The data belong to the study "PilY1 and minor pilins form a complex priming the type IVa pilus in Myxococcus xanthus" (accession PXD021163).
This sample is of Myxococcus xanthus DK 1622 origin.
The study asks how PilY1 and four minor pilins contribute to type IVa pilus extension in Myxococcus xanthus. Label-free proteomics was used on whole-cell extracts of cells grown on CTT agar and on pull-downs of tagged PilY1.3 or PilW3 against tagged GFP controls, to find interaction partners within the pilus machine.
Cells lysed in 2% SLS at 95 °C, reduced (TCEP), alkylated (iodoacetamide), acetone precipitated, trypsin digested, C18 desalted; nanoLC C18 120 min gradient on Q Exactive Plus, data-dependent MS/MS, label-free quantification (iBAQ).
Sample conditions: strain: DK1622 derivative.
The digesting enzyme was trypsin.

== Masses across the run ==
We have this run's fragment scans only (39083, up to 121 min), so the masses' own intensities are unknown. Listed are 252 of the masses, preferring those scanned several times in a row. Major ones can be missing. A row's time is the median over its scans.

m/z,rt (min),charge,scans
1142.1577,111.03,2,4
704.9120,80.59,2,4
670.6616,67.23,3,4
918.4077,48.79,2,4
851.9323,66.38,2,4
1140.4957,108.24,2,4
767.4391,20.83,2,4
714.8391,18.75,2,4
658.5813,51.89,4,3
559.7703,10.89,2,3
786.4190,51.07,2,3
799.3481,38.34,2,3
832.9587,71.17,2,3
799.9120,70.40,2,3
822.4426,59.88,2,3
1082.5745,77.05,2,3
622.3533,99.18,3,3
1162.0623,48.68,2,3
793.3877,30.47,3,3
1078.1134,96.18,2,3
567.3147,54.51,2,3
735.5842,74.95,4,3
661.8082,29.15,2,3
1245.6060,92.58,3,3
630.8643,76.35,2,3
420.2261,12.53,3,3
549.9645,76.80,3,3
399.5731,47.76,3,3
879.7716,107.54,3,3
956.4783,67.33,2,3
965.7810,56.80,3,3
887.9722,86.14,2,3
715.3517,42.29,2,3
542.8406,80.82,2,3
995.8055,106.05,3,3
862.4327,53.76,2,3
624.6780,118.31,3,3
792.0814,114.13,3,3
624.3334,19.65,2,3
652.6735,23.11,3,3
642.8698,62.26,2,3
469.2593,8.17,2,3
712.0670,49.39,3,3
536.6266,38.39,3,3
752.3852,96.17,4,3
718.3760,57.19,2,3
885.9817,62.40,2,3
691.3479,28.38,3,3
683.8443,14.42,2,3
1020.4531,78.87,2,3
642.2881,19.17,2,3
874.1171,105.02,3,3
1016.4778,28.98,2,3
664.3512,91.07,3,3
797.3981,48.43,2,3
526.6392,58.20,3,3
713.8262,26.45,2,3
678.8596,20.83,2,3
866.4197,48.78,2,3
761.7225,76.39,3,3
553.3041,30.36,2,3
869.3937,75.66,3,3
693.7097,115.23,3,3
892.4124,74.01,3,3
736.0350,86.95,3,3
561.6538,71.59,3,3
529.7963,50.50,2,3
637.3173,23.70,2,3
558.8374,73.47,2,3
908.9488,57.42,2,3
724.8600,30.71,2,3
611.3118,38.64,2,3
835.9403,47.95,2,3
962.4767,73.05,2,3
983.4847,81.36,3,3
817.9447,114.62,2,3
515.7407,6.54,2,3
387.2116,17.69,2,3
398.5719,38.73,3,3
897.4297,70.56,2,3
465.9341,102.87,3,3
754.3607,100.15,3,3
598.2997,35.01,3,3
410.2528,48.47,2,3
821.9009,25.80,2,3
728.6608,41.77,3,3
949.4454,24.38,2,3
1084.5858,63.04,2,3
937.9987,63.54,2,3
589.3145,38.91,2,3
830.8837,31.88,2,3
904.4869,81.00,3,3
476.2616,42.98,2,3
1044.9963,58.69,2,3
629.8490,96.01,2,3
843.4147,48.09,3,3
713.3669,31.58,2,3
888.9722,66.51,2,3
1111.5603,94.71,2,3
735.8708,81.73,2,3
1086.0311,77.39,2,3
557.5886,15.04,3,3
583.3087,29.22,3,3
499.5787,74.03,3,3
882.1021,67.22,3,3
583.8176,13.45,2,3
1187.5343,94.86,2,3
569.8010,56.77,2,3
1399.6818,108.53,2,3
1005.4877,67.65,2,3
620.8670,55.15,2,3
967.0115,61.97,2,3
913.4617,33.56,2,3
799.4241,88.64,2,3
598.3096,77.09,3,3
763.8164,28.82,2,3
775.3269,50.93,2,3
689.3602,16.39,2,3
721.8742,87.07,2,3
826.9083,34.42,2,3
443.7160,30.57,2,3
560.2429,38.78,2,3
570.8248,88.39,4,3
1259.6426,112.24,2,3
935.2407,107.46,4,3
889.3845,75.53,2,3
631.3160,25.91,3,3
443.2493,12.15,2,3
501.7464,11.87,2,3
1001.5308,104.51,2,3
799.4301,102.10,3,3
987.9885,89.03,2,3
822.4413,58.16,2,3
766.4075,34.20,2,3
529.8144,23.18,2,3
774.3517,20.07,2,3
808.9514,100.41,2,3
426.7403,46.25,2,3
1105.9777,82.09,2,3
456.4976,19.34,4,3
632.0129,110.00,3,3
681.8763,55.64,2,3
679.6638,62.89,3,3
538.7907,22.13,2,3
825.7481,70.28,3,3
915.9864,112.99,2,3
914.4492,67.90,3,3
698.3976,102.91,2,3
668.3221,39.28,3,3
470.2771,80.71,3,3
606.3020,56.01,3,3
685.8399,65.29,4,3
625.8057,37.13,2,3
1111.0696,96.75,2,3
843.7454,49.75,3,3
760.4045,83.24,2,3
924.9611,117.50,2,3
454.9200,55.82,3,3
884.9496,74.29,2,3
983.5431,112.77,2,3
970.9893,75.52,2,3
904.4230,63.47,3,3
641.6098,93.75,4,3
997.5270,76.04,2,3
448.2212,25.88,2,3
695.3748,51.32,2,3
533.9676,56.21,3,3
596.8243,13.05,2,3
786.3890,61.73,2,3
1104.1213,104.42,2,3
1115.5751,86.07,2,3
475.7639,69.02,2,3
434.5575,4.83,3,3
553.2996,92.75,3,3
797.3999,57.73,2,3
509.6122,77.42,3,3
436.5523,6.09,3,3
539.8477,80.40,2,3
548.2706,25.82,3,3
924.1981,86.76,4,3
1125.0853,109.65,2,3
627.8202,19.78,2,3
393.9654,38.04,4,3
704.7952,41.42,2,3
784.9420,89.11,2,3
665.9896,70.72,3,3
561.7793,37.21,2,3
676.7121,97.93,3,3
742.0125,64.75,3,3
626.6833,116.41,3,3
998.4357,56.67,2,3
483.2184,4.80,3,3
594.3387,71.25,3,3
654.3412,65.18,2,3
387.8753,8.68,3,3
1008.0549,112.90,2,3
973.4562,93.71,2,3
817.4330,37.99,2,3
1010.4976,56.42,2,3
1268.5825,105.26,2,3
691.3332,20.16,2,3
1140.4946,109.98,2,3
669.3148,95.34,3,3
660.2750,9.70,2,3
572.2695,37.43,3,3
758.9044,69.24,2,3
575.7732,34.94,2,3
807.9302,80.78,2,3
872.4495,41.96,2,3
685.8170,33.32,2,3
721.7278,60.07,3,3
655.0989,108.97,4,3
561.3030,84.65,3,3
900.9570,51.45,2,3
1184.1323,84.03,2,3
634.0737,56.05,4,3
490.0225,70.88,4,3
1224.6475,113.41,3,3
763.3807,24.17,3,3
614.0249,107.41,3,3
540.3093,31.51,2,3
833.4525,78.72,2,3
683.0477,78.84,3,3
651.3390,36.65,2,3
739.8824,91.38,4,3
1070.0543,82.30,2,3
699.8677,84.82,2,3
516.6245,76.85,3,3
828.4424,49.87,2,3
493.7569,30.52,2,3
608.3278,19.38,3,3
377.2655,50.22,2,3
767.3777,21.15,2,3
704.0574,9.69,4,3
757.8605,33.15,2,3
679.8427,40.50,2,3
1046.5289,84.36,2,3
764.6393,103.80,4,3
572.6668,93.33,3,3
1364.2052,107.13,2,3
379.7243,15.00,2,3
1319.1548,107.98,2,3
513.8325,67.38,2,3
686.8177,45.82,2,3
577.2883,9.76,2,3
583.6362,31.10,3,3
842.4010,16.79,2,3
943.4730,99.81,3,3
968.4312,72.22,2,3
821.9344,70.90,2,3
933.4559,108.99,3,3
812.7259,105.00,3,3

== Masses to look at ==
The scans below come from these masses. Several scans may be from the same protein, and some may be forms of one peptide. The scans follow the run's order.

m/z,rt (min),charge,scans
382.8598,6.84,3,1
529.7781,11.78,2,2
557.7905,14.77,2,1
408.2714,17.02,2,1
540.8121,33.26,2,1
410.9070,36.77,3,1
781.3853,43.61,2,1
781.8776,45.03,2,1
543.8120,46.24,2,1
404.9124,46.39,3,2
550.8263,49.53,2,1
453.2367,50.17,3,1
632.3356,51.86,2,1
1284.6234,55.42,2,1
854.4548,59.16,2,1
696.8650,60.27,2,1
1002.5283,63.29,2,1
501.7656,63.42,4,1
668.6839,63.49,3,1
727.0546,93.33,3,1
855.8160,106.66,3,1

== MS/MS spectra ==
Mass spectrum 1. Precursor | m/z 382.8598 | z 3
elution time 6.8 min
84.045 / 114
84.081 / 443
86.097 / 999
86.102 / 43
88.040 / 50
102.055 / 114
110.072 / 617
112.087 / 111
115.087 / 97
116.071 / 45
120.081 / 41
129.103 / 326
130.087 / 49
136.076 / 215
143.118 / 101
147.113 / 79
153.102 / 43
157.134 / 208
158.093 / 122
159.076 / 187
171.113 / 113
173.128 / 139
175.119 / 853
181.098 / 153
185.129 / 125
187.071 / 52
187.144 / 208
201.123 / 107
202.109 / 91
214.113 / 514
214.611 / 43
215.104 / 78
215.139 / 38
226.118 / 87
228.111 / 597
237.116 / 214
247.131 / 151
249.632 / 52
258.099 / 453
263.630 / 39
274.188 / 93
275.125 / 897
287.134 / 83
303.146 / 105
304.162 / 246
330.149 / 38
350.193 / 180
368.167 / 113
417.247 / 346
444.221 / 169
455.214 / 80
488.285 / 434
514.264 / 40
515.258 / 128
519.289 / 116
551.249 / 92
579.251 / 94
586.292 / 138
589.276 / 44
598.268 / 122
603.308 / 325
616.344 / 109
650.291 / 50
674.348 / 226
Rank 1: GERTERGGER [moderate]
From: a variant or close relative of Ribonuclease, Rne/Rng family (MXAN_5640, Q1D0P4), if the peptide is right
Annotated peaks: 84.045 (imm. E-H2O) | 102.055 (imm. E) | 112.087 (imm. R-NH3) | 158.093 (y1-NH3) | 159.076 (a2) | 175.119 (y1) | 181.098 (y3^2) | 187.071 (b2) | 287.134 (b5^2) | 304.162 (y2) | 444.221 (b4)

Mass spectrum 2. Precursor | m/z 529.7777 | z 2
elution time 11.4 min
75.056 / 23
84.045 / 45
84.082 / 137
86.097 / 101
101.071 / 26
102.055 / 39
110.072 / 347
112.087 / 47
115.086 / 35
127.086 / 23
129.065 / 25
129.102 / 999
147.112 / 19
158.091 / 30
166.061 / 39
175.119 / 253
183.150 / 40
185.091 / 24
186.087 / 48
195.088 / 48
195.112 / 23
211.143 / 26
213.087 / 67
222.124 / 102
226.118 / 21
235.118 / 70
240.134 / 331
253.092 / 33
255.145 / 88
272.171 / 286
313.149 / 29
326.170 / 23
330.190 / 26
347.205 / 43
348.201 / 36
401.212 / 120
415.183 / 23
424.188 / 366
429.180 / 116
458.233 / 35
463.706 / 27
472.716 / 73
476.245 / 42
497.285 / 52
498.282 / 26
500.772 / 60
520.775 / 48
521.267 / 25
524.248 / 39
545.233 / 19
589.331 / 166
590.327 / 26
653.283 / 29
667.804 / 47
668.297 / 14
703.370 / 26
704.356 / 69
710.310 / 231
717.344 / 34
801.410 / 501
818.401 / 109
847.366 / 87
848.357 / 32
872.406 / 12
Rank 1: EKPDLETAR [very high]
From: mannose-1-phosphate guanylyltransferase (MXAN_6501, Q1CY99)
Annotated peaks: 84.045 (imm. E-H2O) | 84.082 (imm. K-NH3) | 86.097 (imm. L/I) | 102.055 (a1) | 112.087 (imm. R-NH3) | 158.091 (y1-NH3) | 175.119 (y1) | 240.134 (b2-H2O) | 326.170 (internal PDL) | 347.205 (y3) | 401.212 (y7^2) | 458.233 (y4-H2O) | 476.245 (y4) | 520.775 (prec-H2O^2) | 521.267 (prec-NH3^2) | 589.331 (y5) | 704.356 (y6) | 801.410 (y7)

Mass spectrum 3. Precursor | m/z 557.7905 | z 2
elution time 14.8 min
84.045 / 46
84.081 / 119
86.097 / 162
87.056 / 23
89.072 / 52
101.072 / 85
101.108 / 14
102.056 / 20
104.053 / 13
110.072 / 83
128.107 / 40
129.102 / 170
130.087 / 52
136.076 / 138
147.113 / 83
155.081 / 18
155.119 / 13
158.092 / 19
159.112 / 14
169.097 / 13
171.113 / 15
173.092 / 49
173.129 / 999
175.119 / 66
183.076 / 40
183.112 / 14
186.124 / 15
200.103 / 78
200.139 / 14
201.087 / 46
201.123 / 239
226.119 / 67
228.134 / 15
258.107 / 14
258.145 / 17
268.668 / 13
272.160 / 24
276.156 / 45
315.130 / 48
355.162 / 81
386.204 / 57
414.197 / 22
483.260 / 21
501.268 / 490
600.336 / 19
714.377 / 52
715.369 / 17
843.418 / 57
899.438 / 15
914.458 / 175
Rank 1: TVAENVPQEK [very high]
From: Ribonuclease, Rne/Rng family (MXAN_5640, Q1D0P4)
Annotated peaks: 84.045 (imm. E-H2O) | 84.081 (imm. K-NH3) | 87.056 (imm. N) | 101.072 (imm. Q) | 101.108 (imm. K) | 102.056 (imm. E) | 129.102 (y1-H2O) | 130.087 (y1-NH3) | 147.113 (y1) | 171.113 (internal VA) | 173.092 (internal AE-CO) | 173.129 (a2) | 183.076 (internal AE-H2O) | 183.112 (b2-H2O) | 201.087 (internal AE) | 201.123 (b2) | 226.119 (internal PQ) | 258.107 (internal QE) | 258.145 (y2-H2O) | 272.160 (b3) | 276.156 (y2) | 315.130 (internal AEN) | 355.162 (internal PQE) | 386.204 (y3-H2O) | 414.197 (internal VAEN) | 483.260 (y4-H2O) | 501.268 (y4) | 600.336 (y5) | 714.377 (y6) | 843.418 (y7) | 914.458 (y8)

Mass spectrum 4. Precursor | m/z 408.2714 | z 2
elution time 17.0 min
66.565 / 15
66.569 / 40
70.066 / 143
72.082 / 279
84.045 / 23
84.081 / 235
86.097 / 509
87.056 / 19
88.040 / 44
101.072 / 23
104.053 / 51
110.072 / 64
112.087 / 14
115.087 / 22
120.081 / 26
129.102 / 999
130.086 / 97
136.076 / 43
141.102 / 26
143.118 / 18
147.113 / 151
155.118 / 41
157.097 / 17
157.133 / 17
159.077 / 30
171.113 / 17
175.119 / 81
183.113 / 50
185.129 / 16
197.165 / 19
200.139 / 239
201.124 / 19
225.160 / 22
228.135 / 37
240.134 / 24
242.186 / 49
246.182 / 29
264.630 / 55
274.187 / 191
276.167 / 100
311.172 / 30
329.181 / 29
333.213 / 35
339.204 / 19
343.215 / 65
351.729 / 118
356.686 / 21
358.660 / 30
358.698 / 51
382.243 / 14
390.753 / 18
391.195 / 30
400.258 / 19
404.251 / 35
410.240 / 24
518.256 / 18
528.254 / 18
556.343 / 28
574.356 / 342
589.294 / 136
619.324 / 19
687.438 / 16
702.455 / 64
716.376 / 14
Rank 1: LKGLASVK [very high]
From: mannose-1-phosphate guanylyltransferase (MXAN_6501, Q1CY99)
Annotated peaks: 72.082 (imm. V) | 84.081 (imm. K-NH3) | 86.097 (imm. L/I) | 129.102 (y1-H2O) | 130.086 (y1-NH3) | 147.113 (y1) | 225.160 (b2-NH3) | 242.186 (b2) | 246.182 (y2) | 329.181 (internal GLAS) | 333.213 (y3) | 343.215 (y7-NH3^2) | 351.729 (y7^2) | 404.251 (y4) | 556.343 (y6-H2O) | 574.356 (y6) | 702.455 (y7)

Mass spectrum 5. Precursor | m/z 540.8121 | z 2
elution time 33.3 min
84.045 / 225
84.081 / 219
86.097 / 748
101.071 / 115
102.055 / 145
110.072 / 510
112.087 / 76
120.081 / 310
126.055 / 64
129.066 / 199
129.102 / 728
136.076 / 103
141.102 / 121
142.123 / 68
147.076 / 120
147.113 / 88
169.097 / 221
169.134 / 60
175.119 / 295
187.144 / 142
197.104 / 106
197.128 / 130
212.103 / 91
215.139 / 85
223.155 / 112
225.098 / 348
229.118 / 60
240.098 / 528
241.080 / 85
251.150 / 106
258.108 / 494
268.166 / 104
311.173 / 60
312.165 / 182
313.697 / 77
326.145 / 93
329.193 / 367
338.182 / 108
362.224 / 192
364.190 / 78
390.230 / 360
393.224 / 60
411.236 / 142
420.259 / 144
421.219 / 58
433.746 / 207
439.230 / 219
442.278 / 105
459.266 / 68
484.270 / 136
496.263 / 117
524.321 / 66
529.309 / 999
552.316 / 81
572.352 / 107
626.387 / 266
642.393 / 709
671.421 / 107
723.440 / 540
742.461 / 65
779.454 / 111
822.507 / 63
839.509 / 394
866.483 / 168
Rank 1: LTSHISIPGR [very high]
From: Ribonuclease, Rne/Rng family (MXAN_5640, Q1D0P4)
Annotated peaks: 86.097 (imm. L/I) | 110.072 (imm. H) | 112.087 (imm. R-NH3) | 175.119 (y1) | 187.144 (a2) | 197.104 (internal SH-CO) | 197.128 (b2-H2O) | 215.139 (b2) | 223.155 (internal HI-CO) | 225.098 (internal SH) | 251.150 (internal HI) | 268.166 (internal IPG) | 311.173 (b6-H2O^2) | 312.165 (y3-NH3) | 326.145 (internal TSH) | 329.193 (y3) | 338.182 (internal SHI) | 390.230 (y7^2) | 411.236 (a4) | 421.219 (b4-H2O) | 433.746 (y8^2) | 439.230 (b4) | 442.278 (y4) | 484.270 (y9^2) | 524.321 (a5) | 529.309 (y5) | 552.316 (b5) | 642.393 (y6) | 779.454 (y7) | 866.483 (y8)

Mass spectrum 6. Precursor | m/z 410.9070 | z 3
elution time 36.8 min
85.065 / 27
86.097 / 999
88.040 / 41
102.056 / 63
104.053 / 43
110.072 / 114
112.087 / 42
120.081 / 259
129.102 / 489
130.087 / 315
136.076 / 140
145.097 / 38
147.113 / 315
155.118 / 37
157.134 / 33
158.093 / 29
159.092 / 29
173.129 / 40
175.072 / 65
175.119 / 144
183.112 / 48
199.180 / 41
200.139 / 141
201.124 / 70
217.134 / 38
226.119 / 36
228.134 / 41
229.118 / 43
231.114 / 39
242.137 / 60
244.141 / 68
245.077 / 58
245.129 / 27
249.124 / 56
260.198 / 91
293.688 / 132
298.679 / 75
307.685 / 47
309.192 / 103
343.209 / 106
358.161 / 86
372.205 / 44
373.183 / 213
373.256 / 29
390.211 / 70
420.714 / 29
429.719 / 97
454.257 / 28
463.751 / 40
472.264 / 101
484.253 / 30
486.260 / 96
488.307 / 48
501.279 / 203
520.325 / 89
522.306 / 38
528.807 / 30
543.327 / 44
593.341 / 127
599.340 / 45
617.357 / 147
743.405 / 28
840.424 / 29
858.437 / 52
Rank 1: RTDKIEDLLK [very high]
From: Ribonuclease, Rne/Rng family (MXAN_5640, Q1D0P4)
Annotated peaks: 86.097 (imm. L/I) | 88.040 (imm. D) | 102.056 (imm. E) | 112.087 (imm. R-NH3) | 129.102 (y1-H2O) | 130.087 (y1-NH3) | 147.113 (y1) | 201.124 (internal DL-CO) | 229.118 (internal DL) | 242.137 (b4-H2O^2) | 245.077 (internal ED) | 260.198 (y2) | 298.679 (b5-H2O^2) | 307.685 (b5^2) | 358.161 (internal IED) | 372.205 (b6^2) | 373.183 (b3) | 420.714 (b7-H2O^2) | 429.719 (b7^2) | 484.253 (b4-NH3) | 486.260 (b8^2) | 488.307 (y4) | 501.279 (b4) | 599.340 (y5-H2O) | 617.357 (y5) | 743.405 (b6) | 840.424 (b7-H2O) | 858.437 (b7)

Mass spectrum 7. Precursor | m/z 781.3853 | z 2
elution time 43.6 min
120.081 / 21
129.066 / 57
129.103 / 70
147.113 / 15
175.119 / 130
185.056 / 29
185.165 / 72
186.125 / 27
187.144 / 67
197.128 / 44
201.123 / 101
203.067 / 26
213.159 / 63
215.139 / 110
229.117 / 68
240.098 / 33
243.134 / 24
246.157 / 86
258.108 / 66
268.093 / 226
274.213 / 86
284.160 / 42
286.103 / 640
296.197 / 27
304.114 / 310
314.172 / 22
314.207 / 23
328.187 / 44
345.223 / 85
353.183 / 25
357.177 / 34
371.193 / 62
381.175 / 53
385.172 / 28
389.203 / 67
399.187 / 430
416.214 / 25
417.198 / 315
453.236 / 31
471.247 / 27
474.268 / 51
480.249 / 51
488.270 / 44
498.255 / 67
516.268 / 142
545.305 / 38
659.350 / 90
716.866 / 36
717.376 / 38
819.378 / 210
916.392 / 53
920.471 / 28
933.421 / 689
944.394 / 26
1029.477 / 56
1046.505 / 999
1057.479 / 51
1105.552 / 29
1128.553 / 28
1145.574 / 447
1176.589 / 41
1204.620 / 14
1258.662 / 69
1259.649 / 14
Rank 1: DSTLVINC[Carbamidomethyl]NAEVAR [very high]
From: Ribonuclease, Rne/Rng family (MXAN_5640, Q1D0P4)
Annotated peaks: 175.119 (y1) | 185.056 (b2-H2O) | 185.165 (internal LV-CO) | 187.144 (internal TL-CO) | 197.128 (internal TL-H2O) | 201.123 (internal EV-CO) | 203.067 (b2) | 213.159 (internal LV) | 215.139 (internal TL) | 229.117 (internal EV) | 246.157 (y2) | 286.103 (b3-H2O) | 296.197 (internal TLV-H2O) | 304.114 (b3) | 314.207 (internal TLV) | 345.223 (y3) | 371.193 (internal AEVA) | 389.203 (a4) | 399.187 (b4-H2O) | 417.198 (b4) | 474.268 (y4) | 488.270 (a5) | 498.255 (b5-H2O) | 516.268 (b5) | 545.305 (y5) | 659.350 (y6) | 819.378 (y7) | 916.392 (y8-NH3) | 933.421 (y8) | 1029.477 (y9-NH3) | 1046.505 (y9) | 1128.553 (y10-NH3) | 1145.574 (y10) | 1258.662 (y11)

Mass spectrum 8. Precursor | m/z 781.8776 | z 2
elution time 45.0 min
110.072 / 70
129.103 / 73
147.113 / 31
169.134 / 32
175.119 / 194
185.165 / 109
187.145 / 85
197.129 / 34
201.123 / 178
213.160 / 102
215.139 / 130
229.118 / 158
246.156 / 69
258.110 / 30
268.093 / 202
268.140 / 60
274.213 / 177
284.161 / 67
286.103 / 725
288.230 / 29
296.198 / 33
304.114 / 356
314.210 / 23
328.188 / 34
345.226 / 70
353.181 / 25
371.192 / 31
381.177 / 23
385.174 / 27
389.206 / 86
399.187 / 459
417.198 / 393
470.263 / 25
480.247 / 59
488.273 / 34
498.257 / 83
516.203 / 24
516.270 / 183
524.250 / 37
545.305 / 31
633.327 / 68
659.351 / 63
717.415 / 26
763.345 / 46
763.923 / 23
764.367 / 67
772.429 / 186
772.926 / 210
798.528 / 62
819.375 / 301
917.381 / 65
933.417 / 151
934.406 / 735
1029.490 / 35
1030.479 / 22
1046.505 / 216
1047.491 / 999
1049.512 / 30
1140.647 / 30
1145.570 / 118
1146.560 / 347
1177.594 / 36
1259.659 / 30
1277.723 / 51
Against scan 7, the neutral mass is about 0.98 Da heavier. Shared peaks include scan 7's b4, b5, y1, y2, y3, y5, y6 and y7. Shifted by that mass: that scan's y8 to 934.406, y9 to 1047.491, y10 to 1146.560.
Rank 1: DSTLVIN[Deamidated]C[Carbamidomethyl]NAEVAR [very high]
From: Ribonuclease, Rne/Rng family (MXAN_5640, Q1D0P4)
Annotated peaks: 175.119 (y1) | 185.165 (internal LV-CO) | 187.145 (internal TL-CO) | 197.129 (internal TL-H2O) | 201.123 (internal IN[Deamidated]-CO) | 213.160 (internal LV) | 215.139 (internal TL) | 229.118 (internal IN[Deamidated]) | 246.156 (y2) | 286.103 (b3-H2O) | 296.198 (internal TLV-H2O) | 304.114 (b3) | 314.210 (internal TLV) | 328.188 (internal VIN[Deamidated]) | 345.226 (y3) | 371.192 (internal AEVA) | 389.206 (a4) | 399.187 (b4-H2O) | 417.198 (b4) | 488.273 (a5) | 498.257 (b5-H2O) | 516.270 (b5) | 524.250 (y9^2) | 545.305 (y5) | 659.351 (y6) | 819.375 (y7) | 917.381 (y8-NH3) | 934.406 (y8) | 1029.490 (y9-H2O) | 1047.491 (y9) | 1146.560 (y10)

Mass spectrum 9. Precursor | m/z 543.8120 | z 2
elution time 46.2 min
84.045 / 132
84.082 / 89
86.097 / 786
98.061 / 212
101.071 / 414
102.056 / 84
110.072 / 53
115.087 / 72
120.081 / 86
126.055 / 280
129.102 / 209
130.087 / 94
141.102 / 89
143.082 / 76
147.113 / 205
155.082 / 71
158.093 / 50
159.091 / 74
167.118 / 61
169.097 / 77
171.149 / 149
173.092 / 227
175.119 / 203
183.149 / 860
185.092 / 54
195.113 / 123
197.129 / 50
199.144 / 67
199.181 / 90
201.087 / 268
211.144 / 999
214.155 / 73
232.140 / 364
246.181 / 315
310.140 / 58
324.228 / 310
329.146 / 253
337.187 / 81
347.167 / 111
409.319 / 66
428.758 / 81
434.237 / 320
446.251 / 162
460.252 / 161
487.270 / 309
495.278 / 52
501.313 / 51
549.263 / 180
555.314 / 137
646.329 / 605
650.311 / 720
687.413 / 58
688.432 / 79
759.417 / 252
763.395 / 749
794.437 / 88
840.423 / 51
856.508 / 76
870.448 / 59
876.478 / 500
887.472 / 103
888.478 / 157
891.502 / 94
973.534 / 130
Rank 1: LPLITDTSAR [very high]
From: mannose-1-phosphate guanylyltransferase (MXAN_6501, Q1CY99)
Annotated peaks: 86.097 (imm. L/I) | 158.093 (y1-NH3) | 175.119 (y1) | 183.149 (a2) | 211.144 (b2) | 324.228 (b3) | 434.237 (y4) | 487.270 (y9^2) | 549.263 (y5) | 650.311 (y6) | 763.395 (y7) | 876.478 (y8) | 973.534 (y9)
Apparently also in the isolation window: AEQIWLDGR, 2+, precursor 544.28. Ions: 201.087 (b2) | 232.140 (y2) | 329.146 (b3) | 347.167 (y3) | 460.252 (y4) | 646.329 (y5) | 759.417 (y6) | 887.472 (y7)

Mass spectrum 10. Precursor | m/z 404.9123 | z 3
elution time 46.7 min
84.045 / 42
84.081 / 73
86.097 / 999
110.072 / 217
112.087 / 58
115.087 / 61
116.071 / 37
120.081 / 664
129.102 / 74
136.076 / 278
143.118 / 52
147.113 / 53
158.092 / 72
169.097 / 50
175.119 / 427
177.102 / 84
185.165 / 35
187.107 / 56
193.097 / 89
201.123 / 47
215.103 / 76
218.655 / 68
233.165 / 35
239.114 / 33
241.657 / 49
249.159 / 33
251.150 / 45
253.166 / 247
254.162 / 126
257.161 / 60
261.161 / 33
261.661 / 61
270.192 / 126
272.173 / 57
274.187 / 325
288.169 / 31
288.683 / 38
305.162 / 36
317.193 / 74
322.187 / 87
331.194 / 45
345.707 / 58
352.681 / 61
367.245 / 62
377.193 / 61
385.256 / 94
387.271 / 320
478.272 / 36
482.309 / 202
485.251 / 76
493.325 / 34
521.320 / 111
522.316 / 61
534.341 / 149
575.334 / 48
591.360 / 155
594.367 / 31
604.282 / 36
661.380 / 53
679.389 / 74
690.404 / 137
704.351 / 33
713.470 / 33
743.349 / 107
Rank 1: LRPPGTGFIVR [very high]
From: Ribonuclease, Rne/Rng family (MXAN_5640, Q1D0P4)
Annotated peaks: 86.097 (imm. L/I) | 112.087 (imm. R-NH3) | 120.081 (imm. F) | 158.092 (y1-NH3) | 175.119 (y1) | 253.166 (b2-NH3) | 254.162 (internal RP) | 257.161 (y2-NH3) | 261.161 (b5^2) | 270.192 (b2) | 274.187 (y2) | 331.194 (b7-H2O^2) | 367.245 (b3) | 387.271 (y3) | 493.325 (a5) | 521.320 (b5) | 534.341 (y4) | 591.360 (y5) | 661.380 (b7-H2O) | 679.389 (b7)

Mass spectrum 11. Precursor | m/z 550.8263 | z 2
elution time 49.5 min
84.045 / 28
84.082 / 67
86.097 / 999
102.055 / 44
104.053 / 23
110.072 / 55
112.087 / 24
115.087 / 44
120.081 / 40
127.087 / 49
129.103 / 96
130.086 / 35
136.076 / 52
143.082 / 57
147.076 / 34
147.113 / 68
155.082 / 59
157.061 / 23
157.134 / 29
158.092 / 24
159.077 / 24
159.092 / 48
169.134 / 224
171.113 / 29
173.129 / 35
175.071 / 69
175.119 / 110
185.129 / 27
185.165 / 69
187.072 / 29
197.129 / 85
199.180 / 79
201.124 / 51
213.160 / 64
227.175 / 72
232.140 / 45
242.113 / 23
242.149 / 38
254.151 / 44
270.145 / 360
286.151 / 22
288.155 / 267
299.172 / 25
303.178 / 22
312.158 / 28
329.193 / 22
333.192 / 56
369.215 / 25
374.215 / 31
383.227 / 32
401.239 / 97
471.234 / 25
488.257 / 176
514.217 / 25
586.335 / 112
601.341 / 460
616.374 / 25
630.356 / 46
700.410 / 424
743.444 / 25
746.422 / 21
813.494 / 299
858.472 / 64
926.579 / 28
Rank 1: SSILVINAAGR [very high]
From: Ribonuclease, Rne/Rng family (MXAN_5640, Q1D0P4)
Annotated peaks: 86.097 (imm. L/I) | 112.087 (imm. R-NH3) | 147.076 (a2) | 157.061 (b2-H2O) | 158.092 (y1-NH3) | 173.129 (internal SI-CO) | 175.071 (b2) | 175.119 (y1) | 185.165 (internal LV-CO) | 199.180 (internal IL-CO) | 201.124 (internal SI) | 213.160 (internal LV) | 227.175 (internal IL) | 232.140 (y2) | 270.145 (b3-H2O) | 286.151 (y3-NH3) | 288.155 (b3) | 299.172 (internal INA) | 303.178 (y3) | 374.215 (y4) | 383.227 (b4-H2O) | 401.239 (b4) | 471.234 (y5-NH3) | 488.257 (y5) | 601.341 (y6) | 700.410 (y7) | 813.494 (y8) | 926.579 (y9)
Apparently also in the isolation window: AAVDLSTLGPR, 2+, precursor 550.31. Ions: 143.082 (b2) | 242.149 (b3) | 329.193 (y3) | 630.356 (y6) | 743.444 (y7) | 858.472 (y8)

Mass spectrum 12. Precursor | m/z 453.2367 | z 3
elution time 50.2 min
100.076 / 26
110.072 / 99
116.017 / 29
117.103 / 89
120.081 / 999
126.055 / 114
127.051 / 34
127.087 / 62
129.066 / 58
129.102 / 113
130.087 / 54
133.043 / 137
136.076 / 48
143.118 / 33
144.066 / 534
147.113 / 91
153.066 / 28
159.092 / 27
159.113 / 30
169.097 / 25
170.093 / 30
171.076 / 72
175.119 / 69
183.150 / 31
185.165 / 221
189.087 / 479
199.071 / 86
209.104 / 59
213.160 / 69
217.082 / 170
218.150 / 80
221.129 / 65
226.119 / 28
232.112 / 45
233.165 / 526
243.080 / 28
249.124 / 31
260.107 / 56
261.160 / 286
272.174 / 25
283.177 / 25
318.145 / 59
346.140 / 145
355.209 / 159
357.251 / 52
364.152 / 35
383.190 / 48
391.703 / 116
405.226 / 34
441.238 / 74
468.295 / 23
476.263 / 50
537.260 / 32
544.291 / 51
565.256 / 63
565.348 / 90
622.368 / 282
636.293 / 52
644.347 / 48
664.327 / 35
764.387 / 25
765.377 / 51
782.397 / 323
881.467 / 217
Rank 1: DTFIVC[Carbamidomethyl]GPLHAK [very high]
From: mannose-1-phosphate guanylyltransferase (MXAN_6501, Q1CY99)
Annotated peaks: 110.072 (imm. H) | 120.081 (imm. F) | 129.102 (y1-H2O) | 130.087 (y1-NH3) | 133.043 (imm. C(cam)) | 147.113 (y1) | 185.165 (internal IV-CO) | 189.087 (a2) | 199.071 (b2-H2O) | 209.104 (internal HA) | 213.160 (internal IV) | 217.082 (b2) | 218.150 (y2) | 221.129 (internal TF-CO) | 232.112 (internal VC[Carbamidomethyl]-CO) | 233.165 (internal FI-CO) | 249.124 (internal TF) | 260.107 (internal VC[Carbamidomethyl]) | 261.160 (internal FI) | 283.177 (y5^2) | 346.140 (b3-H2O) | 355.209 (y3) | 364.152 (b3) | 383.190 (y7-NH3^2) | 391.703 (y7^2) | 405.226 (internal GPLH) | 441.238 (y8^2) | 468.295 (y4) | 565.348 (y5) | 622.368 (y6) | 765.377 (y7-NH3) | 782.397 (y7) | 881.467 (y8)

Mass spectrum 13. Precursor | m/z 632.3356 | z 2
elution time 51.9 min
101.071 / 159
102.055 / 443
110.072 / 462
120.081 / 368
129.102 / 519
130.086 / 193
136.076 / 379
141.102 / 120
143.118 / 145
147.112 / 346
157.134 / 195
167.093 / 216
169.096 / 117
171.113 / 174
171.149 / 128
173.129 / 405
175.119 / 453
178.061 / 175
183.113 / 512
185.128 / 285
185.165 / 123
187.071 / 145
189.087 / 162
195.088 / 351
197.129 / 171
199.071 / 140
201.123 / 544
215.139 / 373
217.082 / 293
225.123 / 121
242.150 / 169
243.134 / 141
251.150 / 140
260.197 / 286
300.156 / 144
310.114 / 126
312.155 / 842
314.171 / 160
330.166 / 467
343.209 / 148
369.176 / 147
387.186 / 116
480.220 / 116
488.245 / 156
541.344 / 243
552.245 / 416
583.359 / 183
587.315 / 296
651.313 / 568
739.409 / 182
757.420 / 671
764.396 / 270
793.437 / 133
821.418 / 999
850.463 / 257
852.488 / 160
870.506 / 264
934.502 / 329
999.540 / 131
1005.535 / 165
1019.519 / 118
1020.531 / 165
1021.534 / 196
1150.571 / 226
Rank 1: ISELGLVEM[Oxidation]TR [very high]
From: Ribonuclease, Rne/Rng family (MXAN_5640, Q1D0P4)
Annotated peaks: 102.055 (imm. E) | 173.129 (a2) | 175.119 (y1) | 183.113 (b2-H2O) | 201.123 (b2) | 300.156 (internal ELG) | 312.155 (b3-H2O) | 330.166 (b3) | 387.186 (internal SELG) | 488.245 (y4-CH4SO) | 552.245 (y4) | 587.315 (y5-CH4SO) | 651.313 (y5) | 757.420 (y7-CH4SO) | 764.396 (y6) | 821.418 (y7) | 870.506 (y8-CH4SO) | 934.502 (y8) | 999.540 (y9-CH4SO) | 1150.571 (y10)
Apparently also in the isolation window: IAEVLHINDLK, 2+, precursor 632.87. Ions: 147.112 (y1) | 185.128 (b2) | 260.197 (y2) | 314.171 (b3) | 739.409 (y6) | 852.488 (y7) | 1005.535 (b9)

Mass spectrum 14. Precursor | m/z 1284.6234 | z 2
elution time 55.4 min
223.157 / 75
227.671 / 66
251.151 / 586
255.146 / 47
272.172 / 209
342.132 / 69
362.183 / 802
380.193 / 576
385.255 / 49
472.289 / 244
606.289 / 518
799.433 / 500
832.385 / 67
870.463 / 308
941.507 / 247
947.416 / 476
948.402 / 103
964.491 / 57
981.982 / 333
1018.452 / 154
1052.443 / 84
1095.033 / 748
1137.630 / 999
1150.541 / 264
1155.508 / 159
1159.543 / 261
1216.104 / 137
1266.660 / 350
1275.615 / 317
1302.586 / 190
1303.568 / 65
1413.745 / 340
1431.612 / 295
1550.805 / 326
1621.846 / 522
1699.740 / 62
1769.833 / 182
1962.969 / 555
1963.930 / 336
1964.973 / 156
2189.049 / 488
Rank 1: HLEPEPEDAHFEPVAAPTESLPR [very high]
From: Ribonuclease, Rne/Rng family (MXAN_5640, Q1D0P4)
Annotated peaks: 223.157 (a2) | 251.151 (b2) | 255.146 (y2-NH3) | 272.172 (y2) | 342.132 (internal PED) | 362.183 (b3-H2O) | 380.193 (b3) | 385.255 (y3) | 472.289 (y4) | 606.289 (b5) | 799.433 (y7) | 832.385 (b7) | 870.463 (y8) | 941.507 (y9) | 947.416 (b8) | 981.982 (y18^2) | 1018.452 (b9) | 1095.033 (y20^2) | 1137.630 (y11) | 1150.541 (y21-H2O^2) | 1155.508 (b10) | 1159.543 (y21^2) | 1216.104 (y22^2) | 1266.660 (y12) | 1275.615 (prec-H2O^2) | 1302.586 (b11) | 1413.745 (y13) | 1431.612 (b12) | 1550.805 (y14) | 1621.846 (y15) | 1769.833 (b16) | 1962.969 (y18) | 2189.049 (y20)

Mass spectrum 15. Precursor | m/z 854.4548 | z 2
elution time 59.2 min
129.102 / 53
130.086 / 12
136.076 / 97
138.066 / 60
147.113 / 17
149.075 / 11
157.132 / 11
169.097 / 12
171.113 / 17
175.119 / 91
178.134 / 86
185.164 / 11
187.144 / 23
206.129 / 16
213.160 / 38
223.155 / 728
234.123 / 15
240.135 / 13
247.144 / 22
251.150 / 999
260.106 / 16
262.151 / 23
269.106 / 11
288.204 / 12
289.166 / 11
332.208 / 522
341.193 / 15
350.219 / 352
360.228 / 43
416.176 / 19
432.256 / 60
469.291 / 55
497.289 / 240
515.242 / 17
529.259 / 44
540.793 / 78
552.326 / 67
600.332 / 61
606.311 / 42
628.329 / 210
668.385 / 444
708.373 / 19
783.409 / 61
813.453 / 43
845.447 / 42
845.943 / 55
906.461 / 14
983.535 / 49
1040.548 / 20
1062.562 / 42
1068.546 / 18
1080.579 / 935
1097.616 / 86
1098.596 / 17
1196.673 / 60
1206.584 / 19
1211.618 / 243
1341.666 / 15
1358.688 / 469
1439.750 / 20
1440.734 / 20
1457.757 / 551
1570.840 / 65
Rank 1: HLVFMPTVDHVGISR [very high]
From: Ribonuclease, Rne/Rng family (MXAN_5640, Q1D0P4)
Annotated peaks: 171.113 (internal GI) | 175.119 (y1) | 185.164 (internal LV-CO) | 213.160 (internal LV) | 223.155 (a2) | 247.144 (internal VF) | 251.150 (b2) | 262.151 (y2) | 332.208 (b3-H2O) | 350.219 (b3) | 360.228 (internal LVF) | 432.256 (y4) | 469.291 (a4) | 497.289 (b4) | 540.793 (y10^2) | 600.332 (a5) | 606.311 (y11^2) | 628.329 (b5) | 668.385 (y6) | 783.409 (y7) | 845.447 (prec-H2O^2) | 845.943 (prec-NH3^2) | 983.535 (y9) | 1062.562 (y10-H2O) | 1080.579 (y10) | 1211.618 (y11) | 1341.666 (y12-NH3) | 1358.688 (y12) | 1439.750 (y13-H2O) | 1440.734 (y13-NH3) | 1457.757 (y13) | 1570.840 (y14)

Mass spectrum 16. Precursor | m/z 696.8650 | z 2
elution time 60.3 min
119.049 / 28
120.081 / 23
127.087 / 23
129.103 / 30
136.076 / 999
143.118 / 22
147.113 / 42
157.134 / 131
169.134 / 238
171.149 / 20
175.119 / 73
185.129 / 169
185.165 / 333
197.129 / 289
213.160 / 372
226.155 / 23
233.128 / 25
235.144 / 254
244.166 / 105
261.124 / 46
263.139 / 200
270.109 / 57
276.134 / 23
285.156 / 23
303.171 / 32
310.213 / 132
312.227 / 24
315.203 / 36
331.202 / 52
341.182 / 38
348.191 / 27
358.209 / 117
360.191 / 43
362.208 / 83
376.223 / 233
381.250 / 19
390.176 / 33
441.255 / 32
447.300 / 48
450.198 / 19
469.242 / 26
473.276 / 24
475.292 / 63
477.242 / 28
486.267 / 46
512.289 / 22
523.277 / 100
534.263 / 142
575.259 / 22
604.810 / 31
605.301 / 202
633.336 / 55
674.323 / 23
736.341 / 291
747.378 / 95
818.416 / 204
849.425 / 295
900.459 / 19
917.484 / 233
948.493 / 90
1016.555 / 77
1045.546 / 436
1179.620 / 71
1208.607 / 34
Rank 1: ALYPVIMAGGSGTR [high]
From: mannose-1-phosphate guanylyltransferase (MXAN_6501, Q1CY99)
Annotated peaks: 136.076 (imm. Y) | 157.134 (a2) | 169.134 (internal PV-CO) | 175.119 (y1) | 185.129 (b2) | 197.129 (internal PV) | 233.128 (internal YP-CO) | 261.124 (internal YP) | 310.213 (internal PVI) | 348.191 (b3) | 360.191 (internal YPV) | 441.255 (internal PVIM) | 473.276 (internal LYPV) | 477.242 (y5) | 512.289 (internal PVIMA) | 523.277 (y11^2) | 534.263 (y6) | 604.810 (y12^2) | 605.301 (y7) | 736.341 (y8) | 849.425 (y9) | 948.493 (y10) | 1045.546 (y11) | 1208.607 (y12)
Apparently also in the isolation window: LVYVVANFQNPK, 2+, precursor 696.39. Ions: 147.113 (y1) | 213.160 (b2) | 244.166 (y2) | 358.209 (y3) | 376.223 (b3) | 475.292 (b4) | 486.267 (y4) | 633.336 (y5) | 747.378 (y6) | 818.416 (y7) | 917.484 (y8) | 1016.555 (y9) | 1179.620 (y10)

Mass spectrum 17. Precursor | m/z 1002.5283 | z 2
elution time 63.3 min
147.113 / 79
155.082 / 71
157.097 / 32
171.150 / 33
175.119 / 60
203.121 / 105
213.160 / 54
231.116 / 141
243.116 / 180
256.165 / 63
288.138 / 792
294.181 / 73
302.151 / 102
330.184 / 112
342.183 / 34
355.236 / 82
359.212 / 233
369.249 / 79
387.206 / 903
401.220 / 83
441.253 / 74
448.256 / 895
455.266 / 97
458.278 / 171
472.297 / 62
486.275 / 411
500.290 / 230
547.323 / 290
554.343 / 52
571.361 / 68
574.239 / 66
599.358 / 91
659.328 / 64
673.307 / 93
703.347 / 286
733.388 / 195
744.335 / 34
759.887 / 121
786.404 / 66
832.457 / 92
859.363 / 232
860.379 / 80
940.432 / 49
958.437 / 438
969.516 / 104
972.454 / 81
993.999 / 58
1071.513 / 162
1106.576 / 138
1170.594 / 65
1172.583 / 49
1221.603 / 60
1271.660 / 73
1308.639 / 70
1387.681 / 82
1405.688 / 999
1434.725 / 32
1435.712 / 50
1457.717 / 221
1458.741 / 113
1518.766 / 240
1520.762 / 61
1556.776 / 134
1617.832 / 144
Rank 1: GVMVVLPSDHHVADVPGFK [high]
From: mannose-1-phosphate guanylyltransferase (MXAN_6501, Q1CY99)
Annotated peaks: 147.113 (y1) | 155.082 (internal PG) | 157.097 (b2) | 203.121 (internal VM-CO) | 213.160 (internal VL) | 231.116 (internal VM) | 288.138 (b3) | 294.181 (y2) | 302.151 (internal PGF) | 330.184 (internal VMV) | 359.212 (a4) | 387.206 (b4) | 401.220 (internal VPGF) | 448.256 (y4) | 458.278 (a5) | 486.275 (b5) | 547.323 (y5) | 571.361 (a6) | 574.239 (internal PSDHH) | 599.358 (b6) | 673.307 (internal PSDHHV) | 703.347 (y13^2) | 733.388 (y7) | 759.887 (y14^2) | 832.457 (y8) | 969.516 (y9) | 1106.576 (y10) | 1172.583 (b11) | 1221.603 (y11) | 1271.660 (b12) | 1308.639 (y12) | 1387.681 (y13-H2O) | 1405.688 (y13) | 1457.717 (b14) | 1518.766 (y14) | 1556.776 (b15) | 1617.832 (y15)

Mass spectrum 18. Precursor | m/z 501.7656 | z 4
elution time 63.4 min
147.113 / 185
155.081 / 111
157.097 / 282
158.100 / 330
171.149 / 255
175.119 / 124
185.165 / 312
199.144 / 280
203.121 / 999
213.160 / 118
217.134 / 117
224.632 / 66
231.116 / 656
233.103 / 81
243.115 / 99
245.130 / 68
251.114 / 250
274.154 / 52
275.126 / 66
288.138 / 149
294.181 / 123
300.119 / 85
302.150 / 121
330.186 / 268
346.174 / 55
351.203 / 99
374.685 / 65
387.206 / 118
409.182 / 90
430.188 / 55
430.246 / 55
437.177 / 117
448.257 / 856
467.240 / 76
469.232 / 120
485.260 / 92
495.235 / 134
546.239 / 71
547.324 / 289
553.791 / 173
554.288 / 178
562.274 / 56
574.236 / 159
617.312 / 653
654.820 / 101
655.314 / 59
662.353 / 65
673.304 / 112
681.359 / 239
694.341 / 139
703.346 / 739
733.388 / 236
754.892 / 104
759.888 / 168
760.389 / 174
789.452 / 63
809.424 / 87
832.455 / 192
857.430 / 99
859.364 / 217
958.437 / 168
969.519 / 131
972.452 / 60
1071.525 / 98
Same neutral mass as scan 17, at another charge and at about the same time. The peaks in common include that scan's y2, y4, y5, y7, y8, y9, y13^2 and y14^2.
Rank 1: GVMVVLPSDHHVADVPGFK [very high]
From: mannose-1-phosphate guanylyltransferase (MXAN_6501, Q1CY99)
Annotated peaks: 147.113 (y1) | 157.097 (b2) | 224.632 (y4^2) | 288.138 (b3) | 294.181 (y2) | 300.119 (internal PSD) | 302.150 (internal PGF) | 330.186 (internal VMV) | 351.203 (y3) | 387.206 (b4) | 430.246 (y4-H2O) | 437.177 (internal PSDH) | 448.257 (y4) | 469.232 (y13^3) | 485.260 (y9^2) | 547.324 (y5) | 553.791 (y10^2) | 554.288 (y10^2 isotope) | 574.236 (internal PSDHH) | 654.820 (y12^2) | 662.353 (y6) | 673.304 (internal PSDHHV) | 694.341 (y13-H2O^2) | 703.346 (y13^2) | 733.388 (y7) | 759.888 (y14^2) | 760.389 (y14^2 isotope) | 809.424 (y15^2) | 832.455 (y8) | 969.519 (y9)

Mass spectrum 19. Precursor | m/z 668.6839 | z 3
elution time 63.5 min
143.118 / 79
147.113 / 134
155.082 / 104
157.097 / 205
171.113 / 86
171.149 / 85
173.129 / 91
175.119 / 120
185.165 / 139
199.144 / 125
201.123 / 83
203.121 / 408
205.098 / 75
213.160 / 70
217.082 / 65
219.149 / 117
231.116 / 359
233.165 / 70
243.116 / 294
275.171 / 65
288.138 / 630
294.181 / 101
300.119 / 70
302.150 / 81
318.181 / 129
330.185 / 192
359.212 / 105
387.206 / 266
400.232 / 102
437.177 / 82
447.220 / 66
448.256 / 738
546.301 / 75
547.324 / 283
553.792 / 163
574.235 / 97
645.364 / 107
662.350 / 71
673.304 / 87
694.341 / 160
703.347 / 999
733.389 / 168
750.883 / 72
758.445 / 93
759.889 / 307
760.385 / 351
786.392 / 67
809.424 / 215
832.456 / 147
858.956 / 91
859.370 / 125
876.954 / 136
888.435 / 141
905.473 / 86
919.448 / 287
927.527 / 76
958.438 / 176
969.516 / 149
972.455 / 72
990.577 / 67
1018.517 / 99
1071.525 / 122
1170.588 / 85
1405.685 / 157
The same neutral mass as scan 18, in a different charge state and at about the same time. Recurring here: scan 18's y6, y7, y8, y9, y10^2, y13^2, y14^2 and y15^2.
Rank 1: GVMVVLPSDHHVADVPGFK [very high]
From: mannose-1-phosphate guanylyltransferase (MXAN_6501, Q1CY99)
Annotated peaks: 143.118 (internal VA-CO) | 147.113 (y1) | 155.082 (internal PG) | 157.097 (b2) | 171.113 (internal VA) | 171.149 (internal VV-CO) | 185.165 (internal VL-CO) | 199.144 (internal VV) | 203.121 (internal VM-CO) | 205.098 (internal GF) | 213.160 (internal VL) | 231.116 (internal VM) | 288.138 (b3) | 294.181 (y2) | 300.119 (internal PSD) | 302.150 (internal PGF) | 330.185 (internal VMV) | 359.212 (a4) | 387.206 (b4) | 437.177 (internal PSDH) | 448.256 (y4) | 547.324 (y5) | 553.792 (y10^2) | 574.235 (internal PSDHH) | 662.350 (y6) | 673.304 (internal PSDHHV) | 694.341 (y13-H2O^2) | 703.347 (y13^2) | 733.389 (y7) | 750.883 (y14-H2O^2) | 759.889 (y14^2) | 760.385 (y14^2 isotope) | 809.424 (y15^2) | 832.456 (y8) | 858.956 (y16^2) | 969.516 (y9) | 1405.685 (y13)

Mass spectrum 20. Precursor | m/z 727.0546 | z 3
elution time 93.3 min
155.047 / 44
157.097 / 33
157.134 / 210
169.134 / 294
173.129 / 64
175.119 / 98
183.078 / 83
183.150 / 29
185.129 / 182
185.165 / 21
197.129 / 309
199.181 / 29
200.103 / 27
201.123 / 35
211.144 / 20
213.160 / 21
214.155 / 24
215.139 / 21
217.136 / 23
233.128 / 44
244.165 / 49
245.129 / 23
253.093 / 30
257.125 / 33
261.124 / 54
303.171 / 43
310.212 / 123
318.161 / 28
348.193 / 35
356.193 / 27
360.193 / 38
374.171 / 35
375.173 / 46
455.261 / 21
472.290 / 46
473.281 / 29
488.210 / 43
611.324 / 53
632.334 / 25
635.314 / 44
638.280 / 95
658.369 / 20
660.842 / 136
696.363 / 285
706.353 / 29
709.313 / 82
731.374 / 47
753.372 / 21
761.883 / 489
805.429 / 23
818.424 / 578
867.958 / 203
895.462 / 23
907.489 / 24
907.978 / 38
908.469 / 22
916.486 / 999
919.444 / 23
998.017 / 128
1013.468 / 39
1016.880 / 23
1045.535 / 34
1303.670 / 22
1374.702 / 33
Compared with scan 16, the neutral mass is about 786.43 Da heavier. Shared peaks include that scan's b2, b3 and y1. Moved by the same mass, divided by the ion's charge: that scan's y12^2 to 998.017 (y18^2 here).
Rank 1: ALYPVIMAGGSGTRFWPLSR [very high]
From: mannose-1-phosphate guanylyltransferase (MXAN_6501, Q1CY99)
Annotated peaks: 157.134 (a2) | 169.134 (internal PV-CO) | 173.129 (internal LS-CO) | 175.119 (y1) | 183.150 (internal PL-CO) | 185.129 (b2) | 185.165 (internal VI-CO) | 197.129 (internal PV) | 201.123 (internal LS) | 211.144 (internal PL) | 213.160 (internal VI) | 233.128 (internal YP-CO) | 261.124 (internal YP) | 310.212 (internal PVI) | 348.193 (b3) | 360.193 (internal YPV) | 455.261 (y4-NH3) | 472.290 (y4) | 611.324 (y17^3) | 632.334 (y11^2) | 658.369 (y5) | 660.842 (y12^2) | 696.363 (y13^2) | 753.372 (y14-NH3^2) | 761.883 (y14^2) | 805.429 (y6) | 818.424 (y15^2) | 867.958 (y16^2) | 907.489 (y17-H2O^2) | 907.978 (y17-NH3^2) | 916.486 (b9) | 998.017 (y18^2)

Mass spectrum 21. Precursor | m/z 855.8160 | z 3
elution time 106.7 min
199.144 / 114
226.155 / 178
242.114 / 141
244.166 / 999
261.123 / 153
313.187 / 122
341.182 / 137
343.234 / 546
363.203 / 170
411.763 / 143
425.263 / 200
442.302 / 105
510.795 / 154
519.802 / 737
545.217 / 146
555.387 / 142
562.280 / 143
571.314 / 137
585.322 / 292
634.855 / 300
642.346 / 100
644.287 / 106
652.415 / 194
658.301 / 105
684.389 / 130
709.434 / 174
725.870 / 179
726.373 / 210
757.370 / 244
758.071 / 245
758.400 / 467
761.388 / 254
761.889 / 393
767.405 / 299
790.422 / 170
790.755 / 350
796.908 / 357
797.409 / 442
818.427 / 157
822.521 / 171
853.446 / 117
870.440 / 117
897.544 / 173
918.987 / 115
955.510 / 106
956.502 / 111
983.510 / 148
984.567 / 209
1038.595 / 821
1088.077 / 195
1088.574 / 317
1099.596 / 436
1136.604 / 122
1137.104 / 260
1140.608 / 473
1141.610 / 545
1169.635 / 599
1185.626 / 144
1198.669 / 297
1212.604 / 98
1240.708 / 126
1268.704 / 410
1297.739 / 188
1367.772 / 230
Rank 1: RPLSVVGLTDMVVVDSGDAVLVVPK [very high]
From: mannose-1-phosphate guanylyltransferase (MXAN_6501, Q1CY99)
Annotated peaks: 199.144 (internal VV) | 226.155 (y2-H2O) | 244.166 (y2) | 343.234 (y3) | 411.763 (b8^2) | 442.302 (y4) | 510.795 (b10-H2O^2) | 519.802 (b10^2) | 555.387 (y5) | 585.322 (b11^2) | 634.855 (b12^2) | 652.415 (b6) | 684.389 (b13^2) | 709.434 (b7) | 822.521 (b8) | 897.544 (y9) | 956.502 (b19^2) | 984.567 (y10) | 1038.595 (b10) | 1099.596 (y11) | 1169.635 (b11) | 1198.669 (y12) | 1240.708 (a12) | 1268.704 (b12) | 1297.739 (y13) | 1367.772 (b13)

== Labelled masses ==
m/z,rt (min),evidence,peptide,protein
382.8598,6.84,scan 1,GERTERGGER (uncertain),"a variant or close relative of Ribonuclease, Rne/Rng family (Q1D0P4), if the peptide is right"
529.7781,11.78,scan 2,EKPDLETAR,mannose-1-phosphate guanylyltransferase (Q1CY99)
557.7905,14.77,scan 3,TVAENVPQEK,"Ribonuclease, Rne/Rng family (Q1D0P4)"
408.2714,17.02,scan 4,LKGLASVK,mannose-1-phosphate guanylyltransferase (Q1CY99)
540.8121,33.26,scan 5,LTSHISIPGR,"Ribonuclease, Rne/Rng family (Q1D0P4)"
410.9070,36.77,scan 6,RTDKIEDLLK,"Ribonuclease, Rne/Rng family (Q1D0P4)"
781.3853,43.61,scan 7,DSTLVINC[Carbamidomethyl]NAEVAR,"Ribonuclease, Rne/Rng family (Q1D0P4)"
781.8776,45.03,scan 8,DSTLVIN[Deamidated]C[Carbamidomethyl]NAEVAR,"Ribonuclease, Rne/Rng family (Q1D0P4)"
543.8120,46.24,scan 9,LPLITDTSAR,mannose-1-phosphate guanylyltransferase (Q1CY99)
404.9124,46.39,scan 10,LRPPGTGFIVR,"Ribonuclease, Rne/Rng family (Q1D0P4)"
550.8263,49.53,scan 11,SSILVINAAGR,"Ribonuclease, Rne/Rng family (Q1D0P4)"
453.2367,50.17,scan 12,DTFIVC[Carbamidomethyl]GPLHAK,mannose-1-phosphate guanylyltransferase (Q1CY99)
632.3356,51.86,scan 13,ISELGLVEM[Oxidation]TR,"Ribonuclease, Rne/Rng family (Q1D0P4)"
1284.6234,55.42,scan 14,HLEPEPEDAHFEPVAAPTESLPR,"Ribonuclease, Rne/Rng family (Q1D0P4)"
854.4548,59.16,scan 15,HLVFMPTVDHVGISR,"Ribonuclease, Rne/Rng family (Q1D0P4)"
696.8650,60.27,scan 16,ALYPVIMAGGSGTR,mannose-1-phosphate guanylyltransferase (Q1CY99)
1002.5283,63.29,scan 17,GVMVVLPSDHHVADVPGFK,mannose-1-phosphate guanylyltransferase (Q1CY99)
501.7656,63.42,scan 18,GVMVVLPSDHHVADVPGFK,mannose-1-phosphate guanylyltransferase (Q1CY99)
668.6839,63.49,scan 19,GVMVVLPSDHHVADVPGFK,mannose-1-phosphate guanylyltransferase (Q1CY99)
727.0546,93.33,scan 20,ALYPVIMAGGSGTRFWPLSR,mannose-1-phosphate guanylyltransferase (Q1CY99)
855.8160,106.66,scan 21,RPLSVVGLTDMVVVDSGDAVLVVPK,mannose-1-phosphate guanylyltransferase (Q1CY99)

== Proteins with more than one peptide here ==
- Scans 2, 4, 9, 12, 16, 17, 18, 19, 20 and 21: 8 peptides of mannose-1-phosphate guanylyltransferase (MXAN_6501, Q1CY99). These scans cover residues 2-21, 35-64, 105-123, 173-181 and 308-332 of its 354 residues.
- Scans 3, 5, 6, 7, 8, 10, 11, 13, 14 and 15: 9 peptides of Ribonuclease, Rne/Rng family (MXAN_5640, Q1D0P4). These scans cover residues 2-12, 117-139, 355-364, 385-409, 427-447, 646-656 and 703-716 of its 936 residues. Scan 1 may belong here too.